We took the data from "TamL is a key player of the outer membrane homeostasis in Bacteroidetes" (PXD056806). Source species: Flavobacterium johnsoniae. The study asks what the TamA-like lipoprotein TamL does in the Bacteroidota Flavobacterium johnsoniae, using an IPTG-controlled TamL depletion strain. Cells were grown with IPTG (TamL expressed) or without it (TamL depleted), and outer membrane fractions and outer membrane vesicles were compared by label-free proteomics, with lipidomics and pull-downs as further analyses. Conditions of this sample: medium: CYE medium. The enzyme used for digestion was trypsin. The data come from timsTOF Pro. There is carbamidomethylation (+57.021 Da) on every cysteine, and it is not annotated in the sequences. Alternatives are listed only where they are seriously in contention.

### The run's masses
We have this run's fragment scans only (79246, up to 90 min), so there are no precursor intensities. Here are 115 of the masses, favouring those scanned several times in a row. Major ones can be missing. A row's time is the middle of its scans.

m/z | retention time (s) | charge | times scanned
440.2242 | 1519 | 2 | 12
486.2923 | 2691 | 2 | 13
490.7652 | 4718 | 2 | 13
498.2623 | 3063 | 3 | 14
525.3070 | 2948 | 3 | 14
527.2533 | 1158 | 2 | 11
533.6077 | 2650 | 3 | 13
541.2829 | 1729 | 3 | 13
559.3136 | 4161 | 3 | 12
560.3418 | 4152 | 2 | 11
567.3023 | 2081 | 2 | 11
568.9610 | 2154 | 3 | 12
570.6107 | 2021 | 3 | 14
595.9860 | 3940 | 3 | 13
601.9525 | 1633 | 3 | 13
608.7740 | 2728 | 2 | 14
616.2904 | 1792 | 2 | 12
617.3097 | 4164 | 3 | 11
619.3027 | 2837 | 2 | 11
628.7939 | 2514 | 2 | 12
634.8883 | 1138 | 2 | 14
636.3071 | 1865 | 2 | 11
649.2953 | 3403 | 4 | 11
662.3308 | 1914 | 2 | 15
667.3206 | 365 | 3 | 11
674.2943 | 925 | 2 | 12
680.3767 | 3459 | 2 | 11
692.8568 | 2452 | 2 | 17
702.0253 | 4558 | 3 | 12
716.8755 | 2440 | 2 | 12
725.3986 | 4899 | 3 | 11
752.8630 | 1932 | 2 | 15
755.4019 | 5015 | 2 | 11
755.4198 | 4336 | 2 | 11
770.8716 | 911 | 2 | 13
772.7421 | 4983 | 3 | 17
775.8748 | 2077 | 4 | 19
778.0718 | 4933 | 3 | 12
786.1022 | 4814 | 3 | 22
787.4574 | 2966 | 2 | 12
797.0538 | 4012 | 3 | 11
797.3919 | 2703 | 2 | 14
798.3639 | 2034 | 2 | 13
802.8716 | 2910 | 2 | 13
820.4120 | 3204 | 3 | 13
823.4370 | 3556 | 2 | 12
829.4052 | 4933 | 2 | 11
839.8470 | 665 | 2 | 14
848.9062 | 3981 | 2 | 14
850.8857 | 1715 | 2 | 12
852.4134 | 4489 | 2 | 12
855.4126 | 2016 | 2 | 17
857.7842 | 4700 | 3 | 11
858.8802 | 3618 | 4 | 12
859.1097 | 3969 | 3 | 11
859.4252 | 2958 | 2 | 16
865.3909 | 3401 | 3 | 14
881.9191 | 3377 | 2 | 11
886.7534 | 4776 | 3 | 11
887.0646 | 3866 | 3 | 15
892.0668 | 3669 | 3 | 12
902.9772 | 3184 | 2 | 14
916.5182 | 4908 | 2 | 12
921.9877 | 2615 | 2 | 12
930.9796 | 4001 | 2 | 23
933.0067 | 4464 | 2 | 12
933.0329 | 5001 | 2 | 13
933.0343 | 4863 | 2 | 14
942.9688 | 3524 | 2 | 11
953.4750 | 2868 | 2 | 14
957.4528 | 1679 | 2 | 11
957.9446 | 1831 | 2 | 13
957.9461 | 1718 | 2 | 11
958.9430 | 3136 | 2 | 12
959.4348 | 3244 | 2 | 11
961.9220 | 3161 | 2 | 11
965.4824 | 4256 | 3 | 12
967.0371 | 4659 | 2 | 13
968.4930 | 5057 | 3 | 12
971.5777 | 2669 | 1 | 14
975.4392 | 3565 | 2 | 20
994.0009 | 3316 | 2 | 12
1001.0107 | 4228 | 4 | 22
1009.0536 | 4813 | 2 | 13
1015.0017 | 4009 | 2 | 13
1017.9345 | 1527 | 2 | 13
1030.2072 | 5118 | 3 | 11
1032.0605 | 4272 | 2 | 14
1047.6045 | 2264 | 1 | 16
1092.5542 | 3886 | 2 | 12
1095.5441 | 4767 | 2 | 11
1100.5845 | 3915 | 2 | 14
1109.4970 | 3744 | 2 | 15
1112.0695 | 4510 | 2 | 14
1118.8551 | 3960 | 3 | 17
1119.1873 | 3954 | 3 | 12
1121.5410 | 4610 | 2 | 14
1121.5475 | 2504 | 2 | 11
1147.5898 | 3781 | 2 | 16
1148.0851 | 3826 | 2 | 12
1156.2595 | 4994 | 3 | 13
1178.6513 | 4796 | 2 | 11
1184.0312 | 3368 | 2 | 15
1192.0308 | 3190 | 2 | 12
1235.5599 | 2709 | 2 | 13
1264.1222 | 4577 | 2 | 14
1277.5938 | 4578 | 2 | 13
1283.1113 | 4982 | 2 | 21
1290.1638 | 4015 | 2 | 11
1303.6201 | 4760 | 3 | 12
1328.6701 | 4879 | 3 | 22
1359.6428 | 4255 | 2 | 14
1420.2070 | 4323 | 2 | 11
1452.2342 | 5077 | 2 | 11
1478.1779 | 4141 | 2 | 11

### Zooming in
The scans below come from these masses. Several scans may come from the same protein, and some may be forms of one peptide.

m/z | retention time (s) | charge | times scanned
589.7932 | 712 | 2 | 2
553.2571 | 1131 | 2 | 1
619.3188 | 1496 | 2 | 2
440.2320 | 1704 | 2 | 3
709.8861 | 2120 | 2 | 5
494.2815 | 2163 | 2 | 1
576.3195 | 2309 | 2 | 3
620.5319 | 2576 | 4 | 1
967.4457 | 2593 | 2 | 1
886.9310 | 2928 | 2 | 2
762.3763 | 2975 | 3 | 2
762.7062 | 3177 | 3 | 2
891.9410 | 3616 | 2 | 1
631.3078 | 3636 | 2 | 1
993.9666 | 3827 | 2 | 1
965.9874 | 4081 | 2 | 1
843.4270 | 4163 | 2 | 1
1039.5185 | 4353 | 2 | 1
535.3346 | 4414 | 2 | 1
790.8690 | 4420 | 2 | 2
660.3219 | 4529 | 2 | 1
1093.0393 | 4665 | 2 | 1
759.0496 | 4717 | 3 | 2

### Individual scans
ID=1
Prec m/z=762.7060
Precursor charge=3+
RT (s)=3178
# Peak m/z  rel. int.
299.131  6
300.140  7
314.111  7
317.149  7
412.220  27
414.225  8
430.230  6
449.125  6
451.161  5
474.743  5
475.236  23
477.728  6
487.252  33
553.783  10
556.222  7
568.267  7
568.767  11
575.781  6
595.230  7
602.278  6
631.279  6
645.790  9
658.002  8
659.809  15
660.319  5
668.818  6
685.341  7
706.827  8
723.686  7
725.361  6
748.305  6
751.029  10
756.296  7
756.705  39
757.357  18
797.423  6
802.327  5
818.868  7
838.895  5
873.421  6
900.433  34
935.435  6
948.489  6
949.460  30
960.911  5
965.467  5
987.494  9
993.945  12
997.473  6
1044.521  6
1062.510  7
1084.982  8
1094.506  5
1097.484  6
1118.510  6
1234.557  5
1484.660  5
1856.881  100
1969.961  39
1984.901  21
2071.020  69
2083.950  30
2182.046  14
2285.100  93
Peak labels: nothing assigned
Suggested sequence: no peptide assigned

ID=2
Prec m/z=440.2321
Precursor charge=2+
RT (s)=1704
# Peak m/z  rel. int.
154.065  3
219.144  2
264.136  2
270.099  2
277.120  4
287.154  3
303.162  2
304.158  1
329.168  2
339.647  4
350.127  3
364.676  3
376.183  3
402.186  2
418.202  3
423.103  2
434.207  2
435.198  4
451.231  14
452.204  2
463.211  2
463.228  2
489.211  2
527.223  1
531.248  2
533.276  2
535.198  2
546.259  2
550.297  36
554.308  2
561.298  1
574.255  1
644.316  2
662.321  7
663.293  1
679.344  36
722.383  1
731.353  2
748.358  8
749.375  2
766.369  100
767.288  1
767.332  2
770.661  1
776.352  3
Peak labels: y2+ +ER at 304.16 | y3+ +F at 451.23 | y4+ +V at 550.30 | y5+ +E at 679.34 | y6+ +S at 766.37 | y3-NH3+ at 434.21 | y4-NH3+ at 533.28 | y5-NH3+ at 662.32 | y6-H2O+ at 748.36 | int(FE) at 277.12 | int(EVF) at 376.18
Suggested sequence: ISEVFER
Confidence: 0.99
Close rivals: none found
Protein: Nitroreductase (SAMN05444388_11470, A0A1M5UNL2)

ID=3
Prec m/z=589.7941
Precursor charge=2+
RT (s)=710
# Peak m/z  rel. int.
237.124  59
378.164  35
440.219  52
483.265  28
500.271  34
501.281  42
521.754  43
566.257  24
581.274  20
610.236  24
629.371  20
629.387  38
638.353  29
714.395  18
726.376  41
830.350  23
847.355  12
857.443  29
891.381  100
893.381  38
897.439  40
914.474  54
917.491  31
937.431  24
Peak labels: y7+ at 857.44 | y8+ +G at 914.47 | b8+ at 891.38 | y4-NH3+ at 483.27 | y6-NH3+ at 726.38 | y8-NH3+ at 897.44 | a2+ at 237.12 | precursor-NH3++ at 581.27
Suggested sequence: TYGNDKPDIR
Confidence: 0.90
Close rivals: none found
Protein: Aspartate--tRNA ligase (aspS, A5FKJ2)

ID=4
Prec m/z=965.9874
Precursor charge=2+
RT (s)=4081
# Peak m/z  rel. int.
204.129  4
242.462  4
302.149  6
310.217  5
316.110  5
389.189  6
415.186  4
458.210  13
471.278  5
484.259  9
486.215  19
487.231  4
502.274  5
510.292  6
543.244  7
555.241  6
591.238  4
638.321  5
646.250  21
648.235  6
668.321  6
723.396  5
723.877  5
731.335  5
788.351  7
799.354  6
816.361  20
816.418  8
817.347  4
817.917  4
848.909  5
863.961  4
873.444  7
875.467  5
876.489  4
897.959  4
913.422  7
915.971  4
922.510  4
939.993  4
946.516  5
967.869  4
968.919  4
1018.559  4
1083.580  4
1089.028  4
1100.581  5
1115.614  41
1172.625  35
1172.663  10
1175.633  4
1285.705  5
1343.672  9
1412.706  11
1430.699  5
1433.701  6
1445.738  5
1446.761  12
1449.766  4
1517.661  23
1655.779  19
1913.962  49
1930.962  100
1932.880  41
Peak labels: y4+ at 510.29 | y9+ at 1018.56 | y10+ +P at 1115.61 | y11+ +G at 1172.63 | y12+ +I at 1285.71 | y13+ +C at 1445.74 | b3+ +ADE at 316.11 | b5+ +AV at 486.22 | b6+ +C at 646.25 | b8+ +IG at 816.36 | b9+ +P at 913.42 | y16-H2O++ at 863.96 | precursor+ at 1930.96
Suggested sequence: ADEAVCIGPPPSNLSYLK
Confidence: 0.85
Close rivals: none found
Protein: Biotin carboxylase (SAMN05444388_111143, A0A1M5TIG9)

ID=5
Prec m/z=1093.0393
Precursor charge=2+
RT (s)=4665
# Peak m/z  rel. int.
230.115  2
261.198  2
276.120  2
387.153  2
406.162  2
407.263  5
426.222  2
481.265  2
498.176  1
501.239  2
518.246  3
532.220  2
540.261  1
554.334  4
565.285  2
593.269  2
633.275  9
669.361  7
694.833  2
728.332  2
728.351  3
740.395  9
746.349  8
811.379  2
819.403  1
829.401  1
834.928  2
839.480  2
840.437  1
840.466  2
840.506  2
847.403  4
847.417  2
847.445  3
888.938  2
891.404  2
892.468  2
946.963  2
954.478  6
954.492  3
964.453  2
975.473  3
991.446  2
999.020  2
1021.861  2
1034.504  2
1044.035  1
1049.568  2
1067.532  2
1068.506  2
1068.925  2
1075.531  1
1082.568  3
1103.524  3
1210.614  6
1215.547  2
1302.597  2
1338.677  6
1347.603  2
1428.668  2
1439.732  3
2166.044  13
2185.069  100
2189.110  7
Peak labels: y3+ +FLK at 407.26 | y4+ +F at 554.33 | y5+ +D at 669.36 | y6+ +A at 740.40 | y7+ +V at 839.48 | y8+ +D at 954.49 | y9+ +Q at 1082.57 | y10+ +Q at 1210.61 | y11+ +Q at 1338.68 | y12+ +T at 1439.73 | b3+ +TSS at 276.12 | b5+ +EL at 518.25 | b6+ +D at 633.28 | b7+ +L at 746.35 | b8+ +T at 847.40 | b9+ +Q at 975.47 | b10+ +Q at 1103.52 | y16-NH3++ at 946.96 | b4-H2O+ at 387.15 | b7-H2O+ at 728.35 | b8-H2O+ at 829.40 | b13-NH3+ at 1428.67 | a10+ at 1075.53 | precursor+ at 2185.07
Suggested sequence: TSSELDLTQQQDVADFFLK
Confidence: 0.99
Close rivals: none found
Protein: GDP-L-fucose synthase (fcl, A5FN44)

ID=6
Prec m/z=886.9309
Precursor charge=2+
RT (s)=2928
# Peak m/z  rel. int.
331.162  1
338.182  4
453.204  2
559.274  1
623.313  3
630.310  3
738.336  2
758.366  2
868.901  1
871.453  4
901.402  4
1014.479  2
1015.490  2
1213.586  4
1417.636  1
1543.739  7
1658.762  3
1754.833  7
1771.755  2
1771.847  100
Peak labels: y2+ +YR at 338.18 | y3+ +D at 453.20 | y5+ +GL at 623.31 | y6+ +D at 738.34 | y7+ +Y at 901.40 | y8+ +I at 1014.48 | y10+ +AQ at 1213.59 | y13+ +KSD at 1543.74 | y14+ +D at 1658.76 | b5+ at 559.27 | b6+ +A at 630.31 | b7+ +Q at 758.37 | b8+ +I at 871.45 | b13-NH3+ at 1417.64 | precursor+ at 1771.85 | int(DKS) at 331.16 | y8+ isotope at 1015.49
Suggested sequence: LDKSDAQIYDGLDYR selected as M+1
Confidence: 0.90
Close rivals: none found
Protein: Peptidase S9, prolyl oligopeptidase active site domain protein (Fjoh_0636, A5FM97)

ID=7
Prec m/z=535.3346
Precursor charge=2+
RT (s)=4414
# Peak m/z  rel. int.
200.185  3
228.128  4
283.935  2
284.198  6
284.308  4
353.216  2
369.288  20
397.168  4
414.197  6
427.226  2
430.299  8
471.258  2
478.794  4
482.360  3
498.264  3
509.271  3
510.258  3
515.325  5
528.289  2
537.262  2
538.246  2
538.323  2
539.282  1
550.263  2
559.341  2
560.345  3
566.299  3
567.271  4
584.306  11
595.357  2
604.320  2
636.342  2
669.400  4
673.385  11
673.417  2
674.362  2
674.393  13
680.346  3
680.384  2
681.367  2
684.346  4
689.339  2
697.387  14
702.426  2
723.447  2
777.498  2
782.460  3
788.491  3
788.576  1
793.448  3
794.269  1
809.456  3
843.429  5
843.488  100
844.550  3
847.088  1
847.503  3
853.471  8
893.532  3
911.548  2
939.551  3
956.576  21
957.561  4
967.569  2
Peak labels: y4+ at 430.30 | y5+ +E at 559.34 | y6+ +N at 673.39 | y8+ +GL at 843.49 | y9+ +L at 956.58 | y9++ at 478.79 | b3+ +LLG at 284.20 | y9-NH3+ at 939.55 | b8-NH3+ at 793.45 | int(GLNE) at 414.20
Suggested sequence: LLGLNELGLK
Confidence: 0.99
Close rivals: none found
Protein: Nitroreductase (SAMN05444388_11470, A0A1M5UNL2)

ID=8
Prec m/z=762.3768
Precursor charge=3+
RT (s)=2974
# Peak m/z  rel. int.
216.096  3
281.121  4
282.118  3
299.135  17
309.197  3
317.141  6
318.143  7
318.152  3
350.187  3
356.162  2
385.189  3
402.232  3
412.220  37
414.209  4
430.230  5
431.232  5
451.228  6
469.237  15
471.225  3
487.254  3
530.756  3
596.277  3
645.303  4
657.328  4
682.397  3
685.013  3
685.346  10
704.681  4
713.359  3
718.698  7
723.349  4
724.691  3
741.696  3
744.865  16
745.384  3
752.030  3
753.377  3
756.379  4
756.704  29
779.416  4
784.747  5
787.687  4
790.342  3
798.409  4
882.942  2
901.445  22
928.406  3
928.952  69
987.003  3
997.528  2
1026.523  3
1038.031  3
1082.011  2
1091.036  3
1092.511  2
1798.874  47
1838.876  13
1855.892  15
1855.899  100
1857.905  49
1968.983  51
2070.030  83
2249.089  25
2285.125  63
Peak labels: y9++ at 530.76 | y14++ at 744.87 | y17+ +PNV at 1798.87 | y18+ +G at 1855.90 | y19+ +I at 1968.98 | y20+ +T at 2070.03 | b2+ +NT at 216.10 | b3+ +T at 317.14 | b4+ +I at 430.23 | b5+ +G at 487.25 | b10+ at 997.53 | y18-NH3+ at 1838.88 | y20-H2O++ at 1026.52 | b3-H2O+ at 299.14 | b4-H2O+ at 412.22 | b5-H2O+ at 469.24 | b8-H2O+ at 779.42 | a4+ at 402.23 | precursor-H2O+++ at 756.38 | precursor-NH3+++ at 756.70 | precursor+ at 2285.13
Suggested sequence: NTTIGPNVSIGNGCHVTDSTIK
Confidence: 0.90
Close rivals: none found
Protein: Nucleotidyl transferase (Fjoh_1064, A5FL23)

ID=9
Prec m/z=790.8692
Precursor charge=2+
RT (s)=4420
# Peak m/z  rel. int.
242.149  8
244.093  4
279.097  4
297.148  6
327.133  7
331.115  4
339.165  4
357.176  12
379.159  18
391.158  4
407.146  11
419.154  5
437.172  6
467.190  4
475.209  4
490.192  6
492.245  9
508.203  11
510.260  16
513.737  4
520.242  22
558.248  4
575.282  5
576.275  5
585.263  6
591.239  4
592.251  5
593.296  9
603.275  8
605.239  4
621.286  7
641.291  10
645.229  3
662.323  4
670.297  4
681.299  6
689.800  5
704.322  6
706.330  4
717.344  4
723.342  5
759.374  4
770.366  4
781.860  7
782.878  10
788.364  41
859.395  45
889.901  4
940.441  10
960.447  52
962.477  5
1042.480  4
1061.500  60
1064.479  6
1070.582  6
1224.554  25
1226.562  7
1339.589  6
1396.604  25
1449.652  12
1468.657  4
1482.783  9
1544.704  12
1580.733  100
Peak labels: y4+ at 510.26 | y5+ +M at 641.29 | y6+ +F at 788.36 | y7+ +A at 859.40 | y8+ +T at 960.45 | y9+ +T at 1061.50 | y10+ +Y at 1224.55 | y11+ +D at 1339.59 | y11++ at 670.30 | y12+ +G at 1396.60 | b3+ +IAG at 242.15 | b4+ +D at 357.18 | b5+ +Y at 520.24 | b6+ +T at 621.29 | b9+ +TAF at 940.44 | y4-H2O+ at 492.25 | y12-H2O++ at 689.80 | y13-H2O+ at 1449.65 | b4-H2O+ at 339.17 | b6-H2O+ at 603.28 | b7-H2O+ at 704.32 | a6+ at 593.30 | precursor-H2O++ at 781.86 | precursor+ at 1580.73 | int(AGD) at 244.09 | int(DY) at 279.10
Suggested sequence: IAGDYTTAFMDTFK
Confidence: 0.99
Close rivals: none found
Protein: Biotin carboxylase (SAMN05444388_111143, A0A1M5TIG9)

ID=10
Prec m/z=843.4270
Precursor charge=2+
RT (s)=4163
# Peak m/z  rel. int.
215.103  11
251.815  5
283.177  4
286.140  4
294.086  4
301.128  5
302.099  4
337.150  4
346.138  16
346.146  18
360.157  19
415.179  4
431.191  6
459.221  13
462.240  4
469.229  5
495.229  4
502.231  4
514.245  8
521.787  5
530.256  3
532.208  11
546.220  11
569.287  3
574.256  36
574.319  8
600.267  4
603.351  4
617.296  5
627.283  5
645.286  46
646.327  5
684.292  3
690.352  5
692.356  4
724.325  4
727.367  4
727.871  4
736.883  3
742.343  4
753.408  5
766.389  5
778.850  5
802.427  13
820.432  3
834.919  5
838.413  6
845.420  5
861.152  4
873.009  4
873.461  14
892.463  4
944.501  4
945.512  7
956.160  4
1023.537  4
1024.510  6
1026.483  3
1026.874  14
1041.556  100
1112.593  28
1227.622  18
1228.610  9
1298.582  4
Peak labels: y5+ at 574.32 | y7+ +ID at 802.43 | y8+ +A at 873.46 | y9+ +A at 944.50 | y10+ +P at 1041.56 | y11+ +A at 1112.59 | y12+ +D at 1227.62 | b2+ +DV at 215.10 | b3+ +M at 346.15 | b4+ +I at 459.22 | b5+ +D at 574.26 | b6+ +A at 645.29 | b7+ +P at 742.34 | b13+ at 1298.58 | y10-H2O+ at 1023.54 | y14-H2O++ at 727.37 | y14-NH3++ at 727.87 | b6-H2O+ at 627.28 | b7-H2O+ at 724.33 | a6+ at 617.30 | precursor-NH3++ at 834.92 | int(DDA) at 302.10 | int(MID) at 360.16 | int(AIDD) at 415.18
Suggested sequence: DVMIDAPAAIDDAQLK
Confidence: 0.99
Close rivals: none found
Protein: Aspartate--tRNA ligase (aspS, A5FKJ2)

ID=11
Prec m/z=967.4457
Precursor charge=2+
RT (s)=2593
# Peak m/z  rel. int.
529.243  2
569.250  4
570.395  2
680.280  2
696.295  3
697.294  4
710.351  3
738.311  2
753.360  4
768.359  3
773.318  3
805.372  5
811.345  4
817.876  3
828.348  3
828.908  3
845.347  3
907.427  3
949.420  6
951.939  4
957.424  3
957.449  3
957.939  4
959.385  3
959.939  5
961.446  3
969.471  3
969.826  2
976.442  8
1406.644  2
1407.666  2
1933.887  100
Peak labels: y5+ at 569.25 | y7+ +HV at 805.37 | y9+ +GN at 976.44 | y13+ at 1406.64 | y15++ +LD at 817.88 | b8+ at 845.35 | b7-H2O+ at 696.30
Suggested sequence: NANLDN(+0.98)AMIGNHVSYDGK
Confidence: 0.50
Close rivals: NANLDNAMIGNHVSYDGK selected as M+1 (0.20)
Protein: Nucleotidyl transferase (Fjoh_1064, A5FL23), if the peptide is right

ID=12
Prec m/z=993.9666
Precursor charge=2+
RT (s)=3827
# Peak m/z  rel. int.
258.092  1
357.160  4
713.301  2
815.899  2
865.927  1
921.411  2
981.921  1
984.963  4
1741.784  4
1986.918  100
Peak labels: y15++ at 815.90 | b2+ +PC at 258.09 | b3+ +V at 357.16 | b7+ at 713.30 | precursor-H2O++ at 984.96 | precursor+ at 1986.92
Suggested sequence: PCVPGSDGLLESYEHAQK
Confidence: 0.60
Close rivals: none found
Protein: Biotin carboxylase (SAMN05444388_111143, A0A1M5TIG9), if the peptide is right

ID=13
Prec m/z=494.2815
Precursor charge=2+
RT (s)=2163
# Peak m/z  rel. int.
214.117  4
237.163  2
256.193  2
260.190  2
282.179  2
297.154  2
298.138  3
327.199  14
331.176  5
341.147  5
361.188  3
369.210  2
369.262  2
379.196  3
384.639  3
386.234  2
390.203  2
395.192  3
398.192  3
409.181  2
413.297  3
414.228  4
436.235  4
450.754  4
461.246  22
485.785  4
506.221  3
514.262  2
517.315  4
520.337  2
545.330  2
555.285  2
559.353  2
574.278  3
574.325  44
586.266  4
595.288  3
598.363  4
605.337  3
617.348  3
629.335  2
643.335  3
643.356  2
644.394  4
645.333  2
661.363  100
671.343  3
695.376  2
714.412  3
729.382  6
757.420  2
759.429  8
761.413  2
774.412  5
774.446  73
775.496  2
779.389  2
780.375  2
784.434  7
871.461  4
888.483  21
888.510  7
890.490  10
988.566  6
Peak labels: y3+ +NTR at 390.20 | y4+ +A at 461.25 | y5+ +L at 574.33 | y6+ +S at 661.36 | y7+ +L at 774.45 | y8+ +N at 888.48 | b2+ +VN at 214.12 | b3+ +L at 327.20 | b4+ +S at 414.23 | b6+ +LA at 598.36 | y6-H2O+ at 643.36 | y7-NH3+ at 757.42 | y8-NH3+ at 871.46 | y8-NH3++ at 436.24 | b7-NH3+ at 695.38 | a4+ at 386.23
Suggested sequence: VNLSLANTR
Confidence: 0.99
Close rivals: none found
Protein: NH(3)-dependent NAD(+) synthetase (SAMN05444388_101113, A0A1M5FUR6)

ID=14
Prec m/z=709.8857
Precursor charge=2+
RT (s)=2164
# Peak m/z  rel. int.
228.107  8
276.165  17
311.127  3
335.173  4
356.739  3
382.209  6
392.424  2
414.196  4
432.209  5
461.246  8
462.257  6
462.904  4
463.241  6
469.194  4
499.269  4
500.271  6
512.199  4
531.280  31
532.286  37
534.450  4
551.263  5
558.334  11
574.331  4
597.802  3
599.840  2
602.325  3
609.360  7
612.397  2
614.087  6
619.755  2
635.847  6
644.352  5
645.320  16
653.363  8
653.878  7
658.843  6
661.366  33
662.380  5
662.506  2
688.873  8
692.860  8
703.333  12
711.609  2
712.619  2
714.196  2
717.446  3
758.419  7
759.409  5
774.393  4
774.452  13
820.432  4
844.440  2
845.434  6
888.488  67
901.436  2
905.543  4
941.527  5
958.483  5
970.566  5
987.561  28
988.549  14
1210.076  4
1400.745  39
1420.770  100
Relative to scan 13, this peptide measures about 431.21 Da heavier. The peaks in common include scan 13's y4+, y5+, y6+, y7+ and y8+. Moved by the same mass: that scan's b2+ to 645.32 (b6+ here), b3+ to 758.42 (b7+ here), b4+ to 845.43 (b8+ here).
Peak labels: y2+ +TR at 276.17 | y4+ +AN at 461.25 | y5+ +L at 574.33 | y6+ +S at 661.37 | y7+ +L at 774.45 | y8+ +N at 888.49 | y9+ +V at 987.56 | y10++ +K at 558.33 | b4+ at 432.21 | b5+ +V at 531.28 | b6+ +N at 645.32 | b7+ +L at 758.42 | b8+ +S at 845.43 | y11-H2O++ at 599.84 | b4-H2O+ at 414.20
Suggested sequence: DSTKVNLSLANTR
Confidence: 0.99
Close rivals: none found
Protein: NH(3)-dependent NAD(+) synthetase (SAMN05444388_101113, A0A1M5FUR6)

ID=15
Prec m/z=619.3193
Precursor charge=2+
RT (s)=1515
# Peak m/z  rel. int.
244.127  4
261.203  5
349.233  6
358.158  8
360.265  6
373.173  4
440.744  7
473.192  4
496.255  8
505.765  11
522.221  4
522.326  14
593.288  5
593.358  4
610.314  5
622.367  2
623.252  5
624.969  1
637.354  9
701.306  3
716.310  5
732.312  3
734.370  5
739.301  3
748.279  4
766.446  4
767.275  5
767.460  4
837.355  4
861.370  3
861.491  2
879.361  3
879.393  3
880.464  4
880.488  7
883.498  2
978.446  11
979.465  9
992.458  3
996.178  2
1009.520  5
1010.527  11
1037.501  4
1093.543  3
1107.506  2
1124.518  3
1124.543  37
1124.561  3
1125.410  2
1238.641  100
Peak labels: y4+ at 522.33 | y5+ +D at 637.35 | y7+ +DK at 880.49 | y7++ at 440.74 | y8+ +E at 1009.52 | y9+ +D at 1124.54 | b3+ +IDE at 358.16 | b4+ +D at 473.19 | b6+ +KD at 716.31 | b7+ +Y at 879.36 | b8+ +V at 978.45 | y8-H2O++ at 496.26 | y9-NH3+ at 1107.51 | b7-H2O+ at 861.37 | precursor-H2O++ at 610.31 | int(EDK) at 373.17 | int(DKDY) at 522.22
Suggested sequence: IDEDKDYVLK
Confidence: 0.99
Close rivals: none found
Protein: YkgJ family cysteine cluster protein (SAMN05444388_1113, A0A1M5T644)

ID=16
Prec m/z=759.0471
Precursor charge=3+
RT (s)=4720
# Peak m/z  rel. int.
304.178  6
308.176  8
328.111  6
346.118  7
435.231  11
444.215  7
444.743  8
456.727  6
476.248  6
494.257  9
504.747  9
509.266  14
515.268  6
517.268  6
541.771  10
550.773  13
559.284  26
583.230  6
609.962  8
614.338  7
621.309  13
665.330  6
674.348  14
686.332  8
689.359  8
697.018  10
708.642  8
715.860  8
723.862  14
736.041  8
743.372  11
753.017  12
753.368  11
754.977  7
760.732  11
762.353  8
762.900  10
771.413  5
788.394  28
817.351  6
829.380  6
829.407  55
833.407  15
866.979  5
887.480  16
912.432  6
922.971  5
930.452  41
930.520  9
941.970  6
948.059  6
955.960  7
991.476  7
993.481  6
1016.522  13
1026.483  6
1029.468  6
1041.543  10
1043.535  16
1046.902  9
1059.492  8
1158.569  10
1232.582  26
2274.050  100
Peak labels: y4+ at 494.26 | y7+ +STF at 829.41 | y8+ +T at 930.45 | y9+ +L at 1043.54 | y10+ +D at 1158.57 | b2+ +RF at 304.18 | b4+ +PN at 515.27 | b5+ +V at 614.34 | b7+ +SS at 788.39 | b8+ +V at 887.48 | b9+ +E at 1016.52 | b10++ +T at 559.28 | b11+ +D at 1232.58 | b13++ +LT at 723.86 | b17++ at 955.96 | b18++ +A at 991.48 | y4-H2O+ at 476.25 | y8-H2O+ at 912.43 | y8-H2O++ at 456.73 | y11-H2O++ at 621.31 | b8-H2O++ at 435.23 | b10-NH3++ at 550.77 | precursor-NH3+++ at 753.37
Suggested sequence: RFPNVSSVETDLTSTFEAFK
Confidence: 0.99
Close rivals: none found
Protein: NH(3)-dependent NAD(+) synthetase (SAMN05444388_101113, A0A1M5FUR6)

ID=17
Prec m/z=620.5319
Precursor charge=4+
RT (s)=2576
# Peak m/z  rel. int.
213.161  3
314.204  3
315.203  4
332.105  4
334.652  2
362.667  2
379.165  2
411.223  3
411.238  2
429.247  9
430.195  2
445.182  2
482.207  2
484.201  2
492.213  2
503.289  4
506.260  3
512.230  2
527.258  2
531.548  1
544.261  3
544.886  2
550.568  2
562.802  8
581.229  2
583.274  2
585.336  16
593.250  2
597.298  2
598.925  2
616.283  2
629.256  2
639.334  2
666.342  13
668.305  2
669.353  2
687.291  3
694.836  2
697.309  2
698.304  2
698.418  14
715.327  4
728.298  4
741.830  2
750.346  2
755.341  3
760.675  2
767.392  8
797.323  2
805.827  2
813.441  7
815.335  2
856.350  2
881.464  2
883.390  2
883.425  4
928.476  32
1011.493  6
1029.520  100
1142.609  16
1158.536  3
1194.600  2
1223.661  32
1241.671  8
Peak labels: y4+ at 503.29 | y5+ +Y at 666.34 | y6+ +T at 767.39 | y10++ at 597.30 | b5+ at 581.23 | b6+ +F at 728.30 | b7+ +S at 815.34 | b14++ at 805.83 | b15++ +T at 856.35 | y13-NH3++ at 750.35 | b7-H2O+ at 797.32
Suggested sequence: AENHEFSFEGHPNNTTYDQLK selected as M+1
Confidence: 0.90
Close rivals: none found
Protein: Coproporphyrinogen-III oxidase (Fjoh_2542, A5FGU6)
Likely interfering peptide: VLTNDLGVNPAK (2+, m/z 620.85): b2+ at 213.16 | b3+ at 314.20 | y3+ at 315.20 | y4+ at 429.25 | y6+ at 585.34 | y7+ at 698.42 | y8+ at 813.44

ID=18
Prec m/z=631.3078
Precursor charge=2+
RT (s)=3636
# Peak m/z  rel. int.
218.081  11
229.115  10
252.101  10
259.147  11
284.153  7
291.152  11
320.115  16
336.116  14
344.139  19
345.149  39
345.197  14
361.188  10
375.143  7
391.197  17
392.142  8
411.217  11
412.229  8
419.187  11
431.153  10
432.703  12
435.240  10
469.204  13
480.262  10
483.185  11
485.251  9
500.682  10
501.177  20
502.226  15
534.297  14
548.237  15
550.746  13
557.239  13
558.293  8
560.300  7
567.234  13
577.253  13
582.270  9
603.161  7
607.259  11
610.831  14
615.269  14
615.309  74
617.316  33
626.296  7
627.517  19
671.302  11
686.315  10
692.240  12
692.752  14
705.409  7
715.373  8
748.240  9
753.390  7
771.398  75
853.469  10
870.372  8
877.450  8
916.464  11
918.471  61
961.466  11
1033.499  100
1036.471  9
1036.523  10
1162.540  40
Peak labels: y3+ +YTK at 411.22 | y4+ +F at 558.29 | y5+ +G at 615.31 | y7+ +GV at 771.40 | y8+ +F at 918.47 | y9+ +D at 1033.50 | y10+ +E at 1162.54 | b2+ +VE at 229.12 | b3+ +D at 344.14 | b5+ +FG at 548.24 | y7-H2O+ at 753.39 | b7-H2O+ at 686.32 | int(FGVG) at 361.19 | int(EDF) at 392.14 | int(GFYT) at 469.20
Suggested sequence: VEDFGVGFYTK
Confidence: 0.99
Close rivals: none found
Protein: NH(3)-dependent NAD(+) synthetase (SAMN05444388_101113, A0A1M5FUR6)

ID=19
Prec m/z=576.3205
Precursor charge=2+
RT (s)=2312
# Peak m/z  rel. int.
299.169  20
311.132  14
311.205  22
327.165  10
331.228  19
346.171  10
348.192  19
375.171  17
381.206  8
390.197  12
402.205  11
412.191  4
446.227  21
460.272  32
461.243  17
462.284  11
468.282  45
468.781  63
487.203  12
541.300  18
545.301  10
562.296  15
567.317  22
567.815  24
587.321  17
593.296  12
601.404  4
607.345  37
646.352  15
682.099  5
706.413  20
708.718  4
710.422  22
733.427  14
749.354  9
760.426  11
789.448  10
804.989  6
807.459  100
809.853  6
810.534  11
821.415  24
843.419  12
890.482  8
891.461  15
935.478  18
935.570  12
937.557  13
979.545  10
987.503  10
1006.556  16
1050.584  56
Peak labels: y3+ +LAK at 331.23 | y4+ +E at 460.27 | y5+ +F at 607.35 | y6+ +V at 706.41 | y7+ +T at 807.46 | y8+ +K at 935.57 | y8++ at 468.28 | y9+ +D at 1050.58 | b4+ at 446.23 | b5+ +V at 545.30 | b7+ +FE at 821.42 | y7-H2O+ at 789.45 | b3-H2O+ at 327.17 | b7-H2O++ at 402.21 | b9-H2O+ at 987.50 | precursor-H2O++ at 567.32 | precursor-NH3++ at 567.82 | int(TVF) at 348.19 | int(FELA) at 461.24
Suggested sequence: TDKTVFELAK
Confidence: 0.99
Close rivals: none found
Protein: Aspartate--tRNA ligase (aspS, A5FKJ2)

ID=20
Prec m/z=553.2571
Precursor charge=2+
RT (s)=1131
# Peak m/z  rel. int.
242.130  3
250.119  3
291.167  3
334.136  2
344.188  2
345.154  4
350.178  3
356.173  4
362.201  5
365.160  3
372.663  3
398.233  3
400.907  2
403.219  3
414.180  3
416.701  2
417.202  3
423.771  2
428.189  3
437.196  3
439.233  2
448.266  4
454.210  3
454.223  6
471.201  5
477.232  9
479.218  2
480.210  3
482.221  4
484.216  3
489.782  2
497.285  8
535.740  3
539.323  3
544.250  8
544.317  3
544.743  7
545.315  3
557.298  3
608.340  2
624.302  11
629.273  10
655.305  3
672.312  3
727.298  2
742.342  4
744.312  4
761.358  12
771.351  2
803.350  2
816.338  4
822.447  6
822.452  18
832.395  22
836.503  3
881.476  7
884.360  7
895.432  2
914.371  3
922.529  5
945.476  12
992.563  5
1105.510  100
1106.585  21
Peak labels: y3+ +SGK at 291.17 | y4+ +A at 362.20 | y5+ +D at 477.23 | y6+ +F at 624.30 | y7+ +H at 761.36 | y8+ +A at 832.40 | y8++ at 416.70 | y9+ +L at 945.48 | b3+ +CLA at 345.15 | b4+ +H at 482.22 | b6+ +FD at 744.31 | b6++ at 372.66 | b9++ +ASG at 480.21 | y4-H2O+ at 344.19 | b8-H2O+ at 884.36 | b9-H2O++ at 471.20 | a4+ at 454.22 | precursor-H2O++ at 544.25 | precursor-NH3++ at 544.74 | precursor+ at 1105.51 | int(AHF) at 356.17
Suggested sequence: CLAHFDASGK
Confidence: 0.99
Close rivals: none found
Protein: Putative K(+)-stimulated pyrophosphate-energized sodium pump (hppA, A5FJW6)

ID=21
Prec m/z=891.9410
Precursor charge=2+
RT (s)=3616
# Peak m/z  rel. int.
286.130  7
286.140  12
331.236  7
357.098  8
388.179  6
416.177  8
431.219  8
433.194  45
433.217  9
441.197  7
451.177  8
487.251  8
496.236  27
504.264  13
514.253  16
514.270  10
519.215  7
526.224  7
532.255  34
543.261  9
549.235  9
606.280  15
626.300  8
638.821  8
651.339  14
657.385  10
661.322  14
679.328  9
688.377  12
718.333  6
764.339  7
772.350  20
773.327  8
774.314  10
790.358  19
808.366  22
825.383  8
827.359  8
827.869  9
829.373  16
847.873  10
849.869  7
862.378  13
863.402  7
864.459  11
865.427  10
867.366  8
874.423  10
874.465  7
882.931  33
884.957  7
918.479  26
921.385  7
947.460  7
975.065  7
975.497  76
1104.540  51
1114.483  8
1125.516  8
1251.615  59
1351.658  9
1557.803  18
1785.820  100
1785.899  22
Peak labels: y3+ +LAK at 331.24 | y6+ +EEV at 688.38 | y8+ +TE at 918.48 | y9+ +G at 975.50 | y10+ +E at 1104.54 | y11+ +F at 1251.62 | y11++ at 626.30 | b4+ at 433.19 | b5+ +V at 532.26 | b6+ +F at 679.33 | b7+ +E at 808.37 | b3-H2O+ at 286.14 | b5-H2O+ at 514.25 | b6-H2O+ at 661.32 | b7-H2O+ at 790.36 | a5+ at 504.26 | precursor-H2O++ at 882.93
Suggested sequence: TTTEVFEGTEEEVLAK
Confidence: 0.90
Close rivals: none found
Protein: Putative K(+)-stimulated pyrophosphate-energized sodium pump (hppA, A5FJW6)

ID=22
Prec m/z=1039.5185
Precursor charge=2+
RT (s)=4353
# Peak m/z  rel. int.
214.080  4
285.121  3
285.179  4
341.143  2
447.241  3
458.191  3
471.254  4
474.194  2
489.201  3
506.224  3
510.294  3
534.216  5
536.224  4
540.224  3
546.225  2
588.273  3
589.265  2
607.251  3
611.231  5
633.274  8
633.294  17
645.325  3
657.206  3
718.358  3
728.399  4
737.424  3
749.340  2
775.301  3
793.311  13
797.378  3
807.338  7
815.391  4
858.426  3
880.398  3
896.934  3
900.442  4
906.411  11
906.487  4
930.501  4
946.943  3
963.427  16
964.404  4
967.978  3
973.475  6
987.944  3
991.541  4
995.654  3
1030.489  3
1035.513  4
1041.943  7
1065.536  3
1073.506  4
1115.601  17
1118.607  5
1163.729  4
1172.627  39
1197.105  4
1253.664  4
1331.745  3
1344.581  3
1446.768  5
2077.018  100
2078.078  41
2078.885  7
Relative to scan 4, this peptide measures about 147.06 Da heavier. Recurring here: that scan's y4+, y10+ and y11+. Shifted by that mass: scan 4's b6+ to 793.31 (b7+ here), b8+ to 963.43 (b9+ here).
Peak labels: y4+ at 510.29 | y6+ +NL at 737.42 | y10+ at 1115.60 | y11+ +G at 1172.63 | b5+ at 534.22 | b6+ +V at 633.29 | b7+ +C at 793.31 | b8+ +I at 906.41 | b9+ +G at 963.43 | b7-H2O+ at 775.30 | a5+ at 506.22
Suggested sequence: FADEAVCIGPPPSNLSYLK
Confidence: 0.90
Close rivals: none found
Protein: Biotin carboxylase (SAMN05444388_111143, A0A1M5TIG9)

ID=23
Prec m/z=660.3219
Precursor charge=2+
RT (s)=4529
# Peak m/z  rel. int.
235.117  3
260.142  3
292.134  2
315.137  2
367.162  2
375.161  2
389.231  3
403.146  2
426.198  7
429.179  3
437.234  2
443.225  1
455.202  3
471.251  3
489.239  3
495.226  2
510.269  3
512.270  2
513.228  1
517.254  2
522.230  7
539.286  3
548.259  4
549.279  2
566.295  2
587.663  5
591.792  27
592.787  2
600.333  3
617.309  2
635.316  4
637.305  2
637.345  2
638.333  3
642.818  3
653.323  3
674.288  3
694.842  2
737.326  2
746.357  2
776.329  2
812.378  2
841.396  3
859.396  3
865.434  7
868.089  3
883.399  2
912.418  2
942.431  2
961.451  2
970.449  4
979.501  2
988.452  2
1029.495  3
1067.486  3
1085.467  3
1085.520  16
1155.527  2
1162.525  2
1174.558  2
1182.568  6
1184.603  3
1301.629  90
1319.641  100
Peak labels: y5+ at 548.26 | y8+ +GFL at 865.43 | y10+ +GY at 1085.52 | y11+ +P at 1182.57 | y11++ at 591.79 | b2+ +HP at 235.12 | b3+ +G at 292.13 | b4+ +Y at 455.20 | b8+ at 859.40 | b9+ +E at 988.45 | y4-H2O+ at 443.23 | y10-H2O+ at 1067.49 | b8-H2O+ at 841.40 | b9-H2O+ at 970.45 | b10-NH3+ at 1085.47 | b11-H2O+ at 1155.53 | int(PGYG) at 375.16 | int(PGYGF) at 522.23 | int(PGYGFL) at 635.32
Suggested sequence: HPGYGFLSENAK
Confidence: 0.99
Close rivals: none found
Protein: Biotin carboxylase (SAMN05444388_111143, A0A1M5TIG9)

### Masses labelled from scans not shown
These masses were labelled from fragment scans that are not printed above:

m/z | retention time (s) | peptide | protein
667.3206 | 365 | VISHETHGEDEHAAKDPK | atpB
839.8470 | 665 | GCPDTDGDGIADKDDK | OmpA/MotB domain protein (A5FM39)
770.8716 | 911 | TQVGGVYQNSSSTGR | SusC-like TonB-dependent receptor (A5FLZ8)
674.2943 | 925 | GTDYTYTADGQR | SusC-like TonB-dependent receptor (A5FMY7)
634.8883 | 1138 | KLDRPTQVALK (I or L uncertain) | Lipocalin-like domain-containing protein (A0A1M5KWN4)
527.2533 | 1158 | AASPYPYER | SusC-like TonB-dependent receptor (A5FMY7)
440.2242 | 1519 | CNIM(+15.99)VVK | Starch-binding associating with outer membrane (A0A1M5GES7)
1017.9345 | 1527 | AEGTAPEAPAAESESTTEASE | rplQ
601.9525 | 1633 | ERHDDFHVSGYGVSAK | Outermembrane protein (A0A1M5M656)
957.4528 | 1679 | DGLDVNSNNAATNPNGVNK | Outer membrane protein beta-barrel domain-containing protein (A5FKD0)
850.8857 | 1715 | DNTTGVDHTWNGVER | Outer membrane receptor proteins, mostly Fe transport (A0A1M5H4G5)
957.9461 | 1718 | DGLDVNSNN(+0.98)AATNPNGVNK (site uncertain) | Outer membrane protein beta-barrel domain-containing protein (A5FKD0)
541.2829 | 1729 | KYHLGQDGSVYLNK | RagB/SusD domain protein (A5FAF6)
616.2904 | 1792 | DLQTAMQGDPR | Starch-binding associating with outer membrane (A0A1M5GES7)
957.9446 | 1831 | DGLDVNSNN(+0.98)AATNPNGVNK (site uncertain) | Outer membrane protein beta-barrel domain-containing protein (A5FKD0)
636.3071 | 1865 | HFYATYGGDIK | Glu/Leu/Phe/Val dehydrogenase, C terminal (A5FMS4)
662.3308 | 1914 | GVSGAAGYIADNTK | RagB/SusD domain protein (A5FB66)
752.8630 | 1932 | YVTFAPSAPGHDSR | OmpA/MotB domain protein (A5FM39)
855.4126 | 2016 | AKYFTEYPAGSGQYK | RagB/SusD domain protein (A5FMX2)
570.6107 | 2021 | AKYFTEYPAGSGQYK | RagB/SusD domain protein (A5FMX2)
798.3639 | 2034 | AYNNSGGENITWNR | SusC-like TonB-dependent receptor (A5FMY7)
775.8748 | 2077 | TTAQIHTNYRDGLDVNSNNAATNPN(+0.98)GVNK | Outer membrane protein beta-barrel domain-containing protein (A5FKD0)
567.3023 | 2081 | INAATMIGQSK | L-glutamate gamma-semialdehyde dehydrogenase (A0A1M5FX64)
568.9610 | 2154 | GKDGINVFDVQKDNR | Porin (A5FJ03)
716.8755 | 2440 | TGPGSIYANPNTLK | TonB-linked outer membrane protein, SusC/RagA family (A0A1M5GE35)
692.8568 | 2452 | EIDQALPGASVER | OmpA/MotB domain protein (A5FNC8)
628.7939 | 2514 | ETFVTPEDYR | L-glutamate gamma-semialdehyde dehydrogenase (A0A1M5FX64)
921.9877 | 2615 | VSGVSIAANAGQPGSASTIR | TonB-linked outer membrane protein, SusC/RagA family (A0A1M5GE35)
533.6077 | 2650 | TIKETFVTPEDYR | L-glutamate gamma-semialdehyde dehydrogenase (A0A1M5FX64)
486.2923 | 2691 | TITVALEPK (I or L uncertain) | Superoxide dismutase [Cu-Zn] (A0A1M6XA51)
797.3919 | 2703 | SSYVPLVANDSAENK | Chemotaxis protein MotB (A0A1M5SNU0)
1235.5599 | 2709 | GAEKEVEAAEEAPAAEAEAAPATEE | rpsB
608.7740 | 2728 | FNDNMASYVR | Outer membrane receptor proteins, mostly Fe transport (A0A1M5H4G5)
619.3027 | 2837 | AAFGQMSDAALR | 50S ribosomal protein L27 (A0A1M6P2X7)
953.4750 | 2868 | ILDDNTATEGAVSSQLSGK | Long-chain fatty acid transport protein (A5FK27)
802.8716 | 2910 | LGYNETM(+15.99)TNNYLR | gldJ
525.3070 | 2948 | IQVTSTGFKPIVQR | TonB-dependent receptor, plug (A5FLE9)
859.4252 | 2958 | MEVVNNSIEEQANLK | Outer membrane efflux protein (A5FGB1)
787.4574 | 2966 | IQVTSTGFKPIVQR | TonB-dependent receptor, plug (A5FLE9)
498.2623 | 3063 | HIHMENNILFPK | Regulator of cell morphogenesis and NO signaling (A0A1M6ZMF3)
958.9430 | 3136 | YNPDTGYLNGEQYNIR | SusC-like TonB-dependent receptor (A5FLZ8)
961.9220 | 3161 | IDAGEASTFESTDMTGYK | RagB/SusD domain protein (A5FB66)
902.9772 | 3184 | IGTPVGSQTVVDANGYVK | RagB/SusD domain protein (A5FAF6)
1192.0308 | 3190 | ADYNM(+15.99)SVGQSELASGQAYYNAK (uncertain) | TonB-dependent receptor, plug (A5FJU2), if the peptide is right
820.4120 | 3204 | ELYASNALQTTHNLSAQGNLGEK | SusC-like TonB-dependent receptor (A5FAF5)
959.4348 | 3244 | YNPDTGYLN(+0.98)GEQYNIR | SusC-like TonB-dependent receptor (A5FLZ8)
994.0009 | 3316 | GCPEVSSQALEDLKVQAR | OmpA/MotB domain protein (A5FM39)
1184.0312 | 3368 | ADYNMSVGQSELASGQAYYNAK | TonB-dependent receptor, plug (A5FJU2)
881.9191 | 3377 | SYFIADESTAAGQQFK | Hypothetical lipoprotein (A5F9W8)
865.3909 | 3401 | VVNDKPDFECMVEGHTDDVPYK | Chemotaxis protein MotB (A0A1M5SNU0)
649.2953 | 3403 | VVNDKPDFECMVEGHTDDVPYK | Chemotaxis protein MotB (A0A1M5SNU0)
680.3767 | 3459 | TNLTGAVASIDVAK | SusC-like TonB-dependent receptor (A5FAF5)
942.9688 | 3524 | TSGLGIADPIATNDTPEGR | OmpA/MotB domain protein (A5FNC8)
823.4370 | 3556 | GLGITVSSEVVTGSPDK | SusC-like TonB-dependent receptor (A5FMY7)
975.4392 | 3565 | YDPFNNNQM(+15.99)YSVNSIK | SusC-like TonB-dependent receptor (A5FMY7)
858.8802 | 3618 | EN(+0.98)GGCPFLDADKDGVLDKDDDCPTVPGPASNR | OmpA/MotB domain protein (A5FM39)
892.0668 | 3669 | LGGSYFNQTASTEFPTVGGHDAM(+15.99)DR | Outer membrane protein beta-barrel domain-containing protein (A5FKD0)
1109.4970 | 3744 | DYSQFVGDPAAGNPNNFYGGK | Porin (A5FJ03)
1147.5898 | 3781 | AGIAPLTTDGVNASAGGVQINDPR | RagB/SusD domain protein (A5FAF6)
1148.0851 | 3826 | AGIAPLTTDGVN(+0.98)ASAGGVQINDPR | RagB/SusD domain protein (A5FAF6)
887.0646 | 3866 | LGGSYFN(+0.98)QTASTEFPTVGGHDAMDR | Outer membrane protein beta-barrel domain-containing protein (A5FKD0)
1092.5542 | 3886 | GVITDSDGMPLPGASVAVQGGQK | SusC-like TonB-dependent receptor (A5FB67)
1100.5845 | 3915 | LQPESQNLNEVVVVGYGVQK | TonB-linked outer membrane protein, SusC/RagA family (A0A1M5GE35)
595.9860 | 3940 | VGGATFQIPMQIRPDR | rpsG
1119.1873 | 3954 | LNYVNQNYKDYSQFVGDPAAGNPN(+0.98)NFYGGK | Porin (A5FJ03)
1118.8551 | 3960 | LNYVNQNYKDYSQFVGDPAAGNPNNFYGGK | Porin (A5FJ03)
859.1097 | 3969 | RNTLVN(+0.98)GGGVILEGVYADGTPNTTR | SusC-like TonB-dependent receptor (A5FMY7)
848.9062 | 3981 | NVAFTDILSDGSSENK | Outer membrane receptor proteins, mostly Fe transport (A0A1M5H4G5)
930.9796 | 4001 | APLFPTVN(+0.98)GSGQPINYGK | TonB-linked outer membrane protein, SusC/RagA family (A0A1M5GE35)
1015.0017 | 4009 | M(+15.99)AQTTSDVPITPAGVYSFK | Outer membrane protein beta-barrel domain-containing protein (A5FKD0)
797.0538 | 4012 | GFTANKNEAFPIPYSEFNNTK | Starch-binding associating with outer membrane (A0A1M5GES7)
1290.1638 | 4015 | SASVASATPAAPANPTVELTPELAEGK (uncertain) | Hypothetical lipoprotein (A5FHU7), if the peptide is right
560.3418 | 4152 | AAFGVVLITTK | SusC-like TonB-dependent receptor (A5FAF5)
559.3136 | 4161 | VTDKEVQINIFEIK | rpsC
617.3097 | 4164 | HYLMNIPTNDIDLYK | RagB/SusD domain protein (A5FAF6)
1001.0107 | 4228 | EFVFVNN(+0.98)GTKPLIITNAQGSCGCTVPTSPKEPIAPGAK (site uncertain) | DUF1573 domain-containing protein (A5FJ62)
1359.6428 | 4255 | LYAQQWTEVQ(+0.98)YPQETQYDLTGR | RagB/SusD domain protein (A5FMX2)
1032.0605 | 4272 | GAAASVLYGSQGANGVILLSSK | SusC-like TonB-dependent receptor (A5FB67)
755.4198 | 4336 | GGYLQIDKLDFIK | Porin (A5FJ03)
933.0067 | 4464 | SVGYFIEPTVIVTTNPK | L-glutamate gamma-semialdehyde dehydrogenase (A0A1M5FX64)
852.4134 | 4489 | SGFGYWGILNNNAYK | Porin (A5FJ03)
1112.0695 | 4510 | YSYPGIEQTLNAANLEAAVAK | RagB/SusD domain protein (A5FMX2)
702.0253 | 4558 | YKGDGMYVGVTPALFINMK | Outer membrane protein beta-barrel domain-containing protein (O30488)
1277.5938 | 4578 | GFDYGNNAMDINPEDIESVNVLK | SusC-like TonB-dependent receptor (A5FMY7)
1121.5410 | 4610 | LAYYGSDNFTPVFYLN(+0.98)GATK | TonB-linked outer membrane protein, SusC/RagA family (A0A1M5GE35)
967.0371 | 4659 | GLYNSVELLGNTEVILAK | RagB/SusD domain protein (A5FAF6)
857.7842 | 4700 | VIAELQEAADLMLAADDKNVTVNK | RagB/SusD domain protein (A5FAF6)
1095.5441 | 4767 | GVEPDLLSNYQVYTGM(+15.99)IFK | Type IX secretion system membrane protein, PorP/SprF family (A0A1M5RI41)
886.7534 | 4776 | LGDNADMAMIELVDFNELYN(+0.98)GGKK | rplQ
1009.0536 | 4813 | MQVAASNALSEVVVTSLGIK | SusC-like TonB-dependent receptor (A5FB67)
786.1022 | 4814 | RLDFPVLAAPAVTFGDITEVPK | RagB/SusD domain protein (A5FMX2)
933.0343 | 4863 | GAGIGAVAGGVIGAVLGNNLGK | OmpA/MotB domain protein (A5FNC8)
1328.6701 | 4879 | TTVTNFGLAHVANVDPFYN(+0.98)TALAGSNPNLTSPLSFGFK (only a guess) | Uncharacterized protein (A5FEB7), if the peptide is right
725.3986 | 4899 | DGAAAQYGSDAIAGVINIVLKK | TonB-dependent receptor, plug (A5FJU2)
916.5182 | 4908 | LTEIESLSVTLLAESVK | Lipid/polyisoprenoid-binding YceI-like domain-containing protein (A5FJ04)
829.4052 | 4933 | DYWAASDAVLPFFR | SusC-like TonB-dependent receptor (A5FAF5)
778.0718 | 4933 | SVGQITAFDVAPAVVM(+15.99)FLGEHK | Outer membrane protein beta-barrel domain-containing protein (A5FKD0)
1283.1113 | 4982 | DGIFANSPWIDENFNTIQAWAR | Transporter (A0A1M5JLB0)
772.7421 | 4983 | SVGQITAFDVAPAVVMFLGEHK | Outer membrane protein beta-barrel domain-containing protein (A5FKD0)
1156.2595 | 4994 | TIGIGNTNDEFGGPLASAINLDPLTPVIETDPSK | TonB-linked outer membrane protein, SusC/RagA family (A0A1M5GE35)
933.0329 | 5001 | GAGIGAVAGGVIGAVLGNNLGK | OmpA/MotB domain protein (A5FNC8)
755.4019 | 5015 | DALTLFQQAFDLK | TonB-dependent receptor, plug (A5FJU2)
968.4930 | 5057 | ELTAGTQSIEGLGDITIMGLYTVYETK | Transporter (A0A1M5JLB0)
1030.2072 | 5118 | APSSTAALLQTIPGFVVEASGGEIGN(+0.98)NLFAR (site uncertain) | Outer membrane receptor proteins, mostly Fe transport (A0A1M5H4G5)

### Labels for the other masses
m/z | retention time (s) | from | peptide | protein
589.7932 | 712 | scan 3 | TYGNDKPDIR | aspS
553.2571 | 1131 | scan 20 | CLAHFDASGK | hppA
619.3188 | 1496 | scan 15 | IDEDKDYVLK | YkgJ family cysteine cluster protein (A0A1M5T644)
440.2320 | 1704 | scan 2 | ISEVFER | Nitroreductase (A0A1M5UNL2)
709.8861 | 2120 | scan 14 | DSTKVNLSLANTR | NH(3)-dependent NAD(+) synthetase (A0A1M5FUR6)
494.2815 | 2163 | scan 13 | VNLSLANTR | NH(3)-dependent NAD(+) synthetase (A0A1M5FUR6)
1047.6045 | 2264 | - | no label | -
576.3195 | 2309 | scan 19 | TDKTVFELAK | aspS
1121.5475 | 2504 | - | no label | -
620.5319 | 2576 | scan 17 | AENHEFSFEGHPNNTTYDQLK selected as M+1 | Coproporphyrinogen-III oxidase (A5FGU6)
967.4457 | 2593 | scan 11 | NANLDN(+0.98)AMIGNHVSYDGK (uncertain) | Nucleotidyl transferase (A5FL23), if the peptide is right
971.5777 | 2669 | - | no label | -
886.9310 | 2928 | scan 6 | LDKSDAQIYDGLDYR selected as M+1 | Peptidase S9, prolyl oligopeptidase active site domain protein (A5FM97)
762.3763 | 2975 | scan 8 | NTTIGPNVSIGNGCHVTDSTIK | Nucleotidyl transferase (A5FL23)
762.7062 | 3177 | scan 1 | no label | -
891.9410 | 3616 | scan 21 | TTTEVFEGTEEEVLAK | hppA
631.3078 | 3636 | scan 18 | VEDFGVGFYTK | NH(3)-dependent NAD(+) synthetase (A0A1M5FUR6)
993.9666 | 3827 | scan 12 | PCVPGSDGLLESYEHAQK (uncertain) | Biotin carboxylase (A0A1M5TIG9), if the peptide is right
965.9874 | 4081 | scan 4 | ADEAVCIGPPPSNLSYLK | Biotin carboxylase (A0A1M5TIG9)
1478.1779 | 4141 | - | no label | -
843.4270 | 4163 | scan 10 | DVMIDAPAAIDDAQLK | aspS
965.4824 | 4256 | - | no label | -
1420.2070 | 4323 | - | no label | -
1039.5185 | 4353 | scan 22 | FADEAVCIGPPPSNLSYLK | Biotin carboxylase (A0A1M5TIG9)
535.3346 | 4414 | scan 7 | LLGLNELGLK | Nitroreductase (A0A1M5UNL2)
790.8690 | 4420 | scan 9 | IAGDYTTAFMDTFK | Biotin carboxylase (A0A1M5TIG9)
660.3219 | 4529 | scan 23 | HPGYGFLSENAK | Biotin carboxylase (A0A1M5TIG9)
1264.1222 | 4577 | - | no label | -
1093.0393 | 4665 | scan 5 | TSSELDLTQQQDVADFFLK | fcl
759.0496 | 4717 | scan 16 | RFPNVSSVETDLTSTFEAFK | NH(3)-dependent NAD(+) synthetase (A0A1M5FUR6)
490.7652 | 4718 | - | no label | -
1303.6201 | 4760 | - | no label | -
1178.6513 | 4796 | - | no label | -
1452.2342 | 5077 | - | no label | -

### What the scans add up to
- Scans 2 and 7: 2 peptides of Nitroreductase (SAMN05444388_11470, A0A1M5UNL2). These scans cover residues 89-95 and 166-175 of its 210 residues.
- Scans 3, 10 and 19: 3 peptides of Aspartate--tRNA ligase (aspS, A5FKJ2). These scans cover residues 55-64, 281-290 and 559-574 of its 583 residues.
- Scans 4, 9, 22 and 23: 4 peptides of Biotin carboxylase (SAMN05444388_111143, A0A1M5TIG9). These scans cover residues 44-62, 79-90 and 430-443 of its 448 residues. Scan 12 may belong here too.
- Scans 13, 14, 16 and 18: 4 peptides of NH(3)-dependent NAD(+) synthetase (SAMN05444388_101113, A0A1M5FUR6). These scans cover residues 83-102, 110-122 and 148-158 of its 268 residues.
- Scans 20 and 21: 2 peptides of Putative K(+)-stimulated pyrophosphate-energized sodium pump (hppA, A5FJW6). These scans cover residues 778-787 and 827-842 of its 847 residues.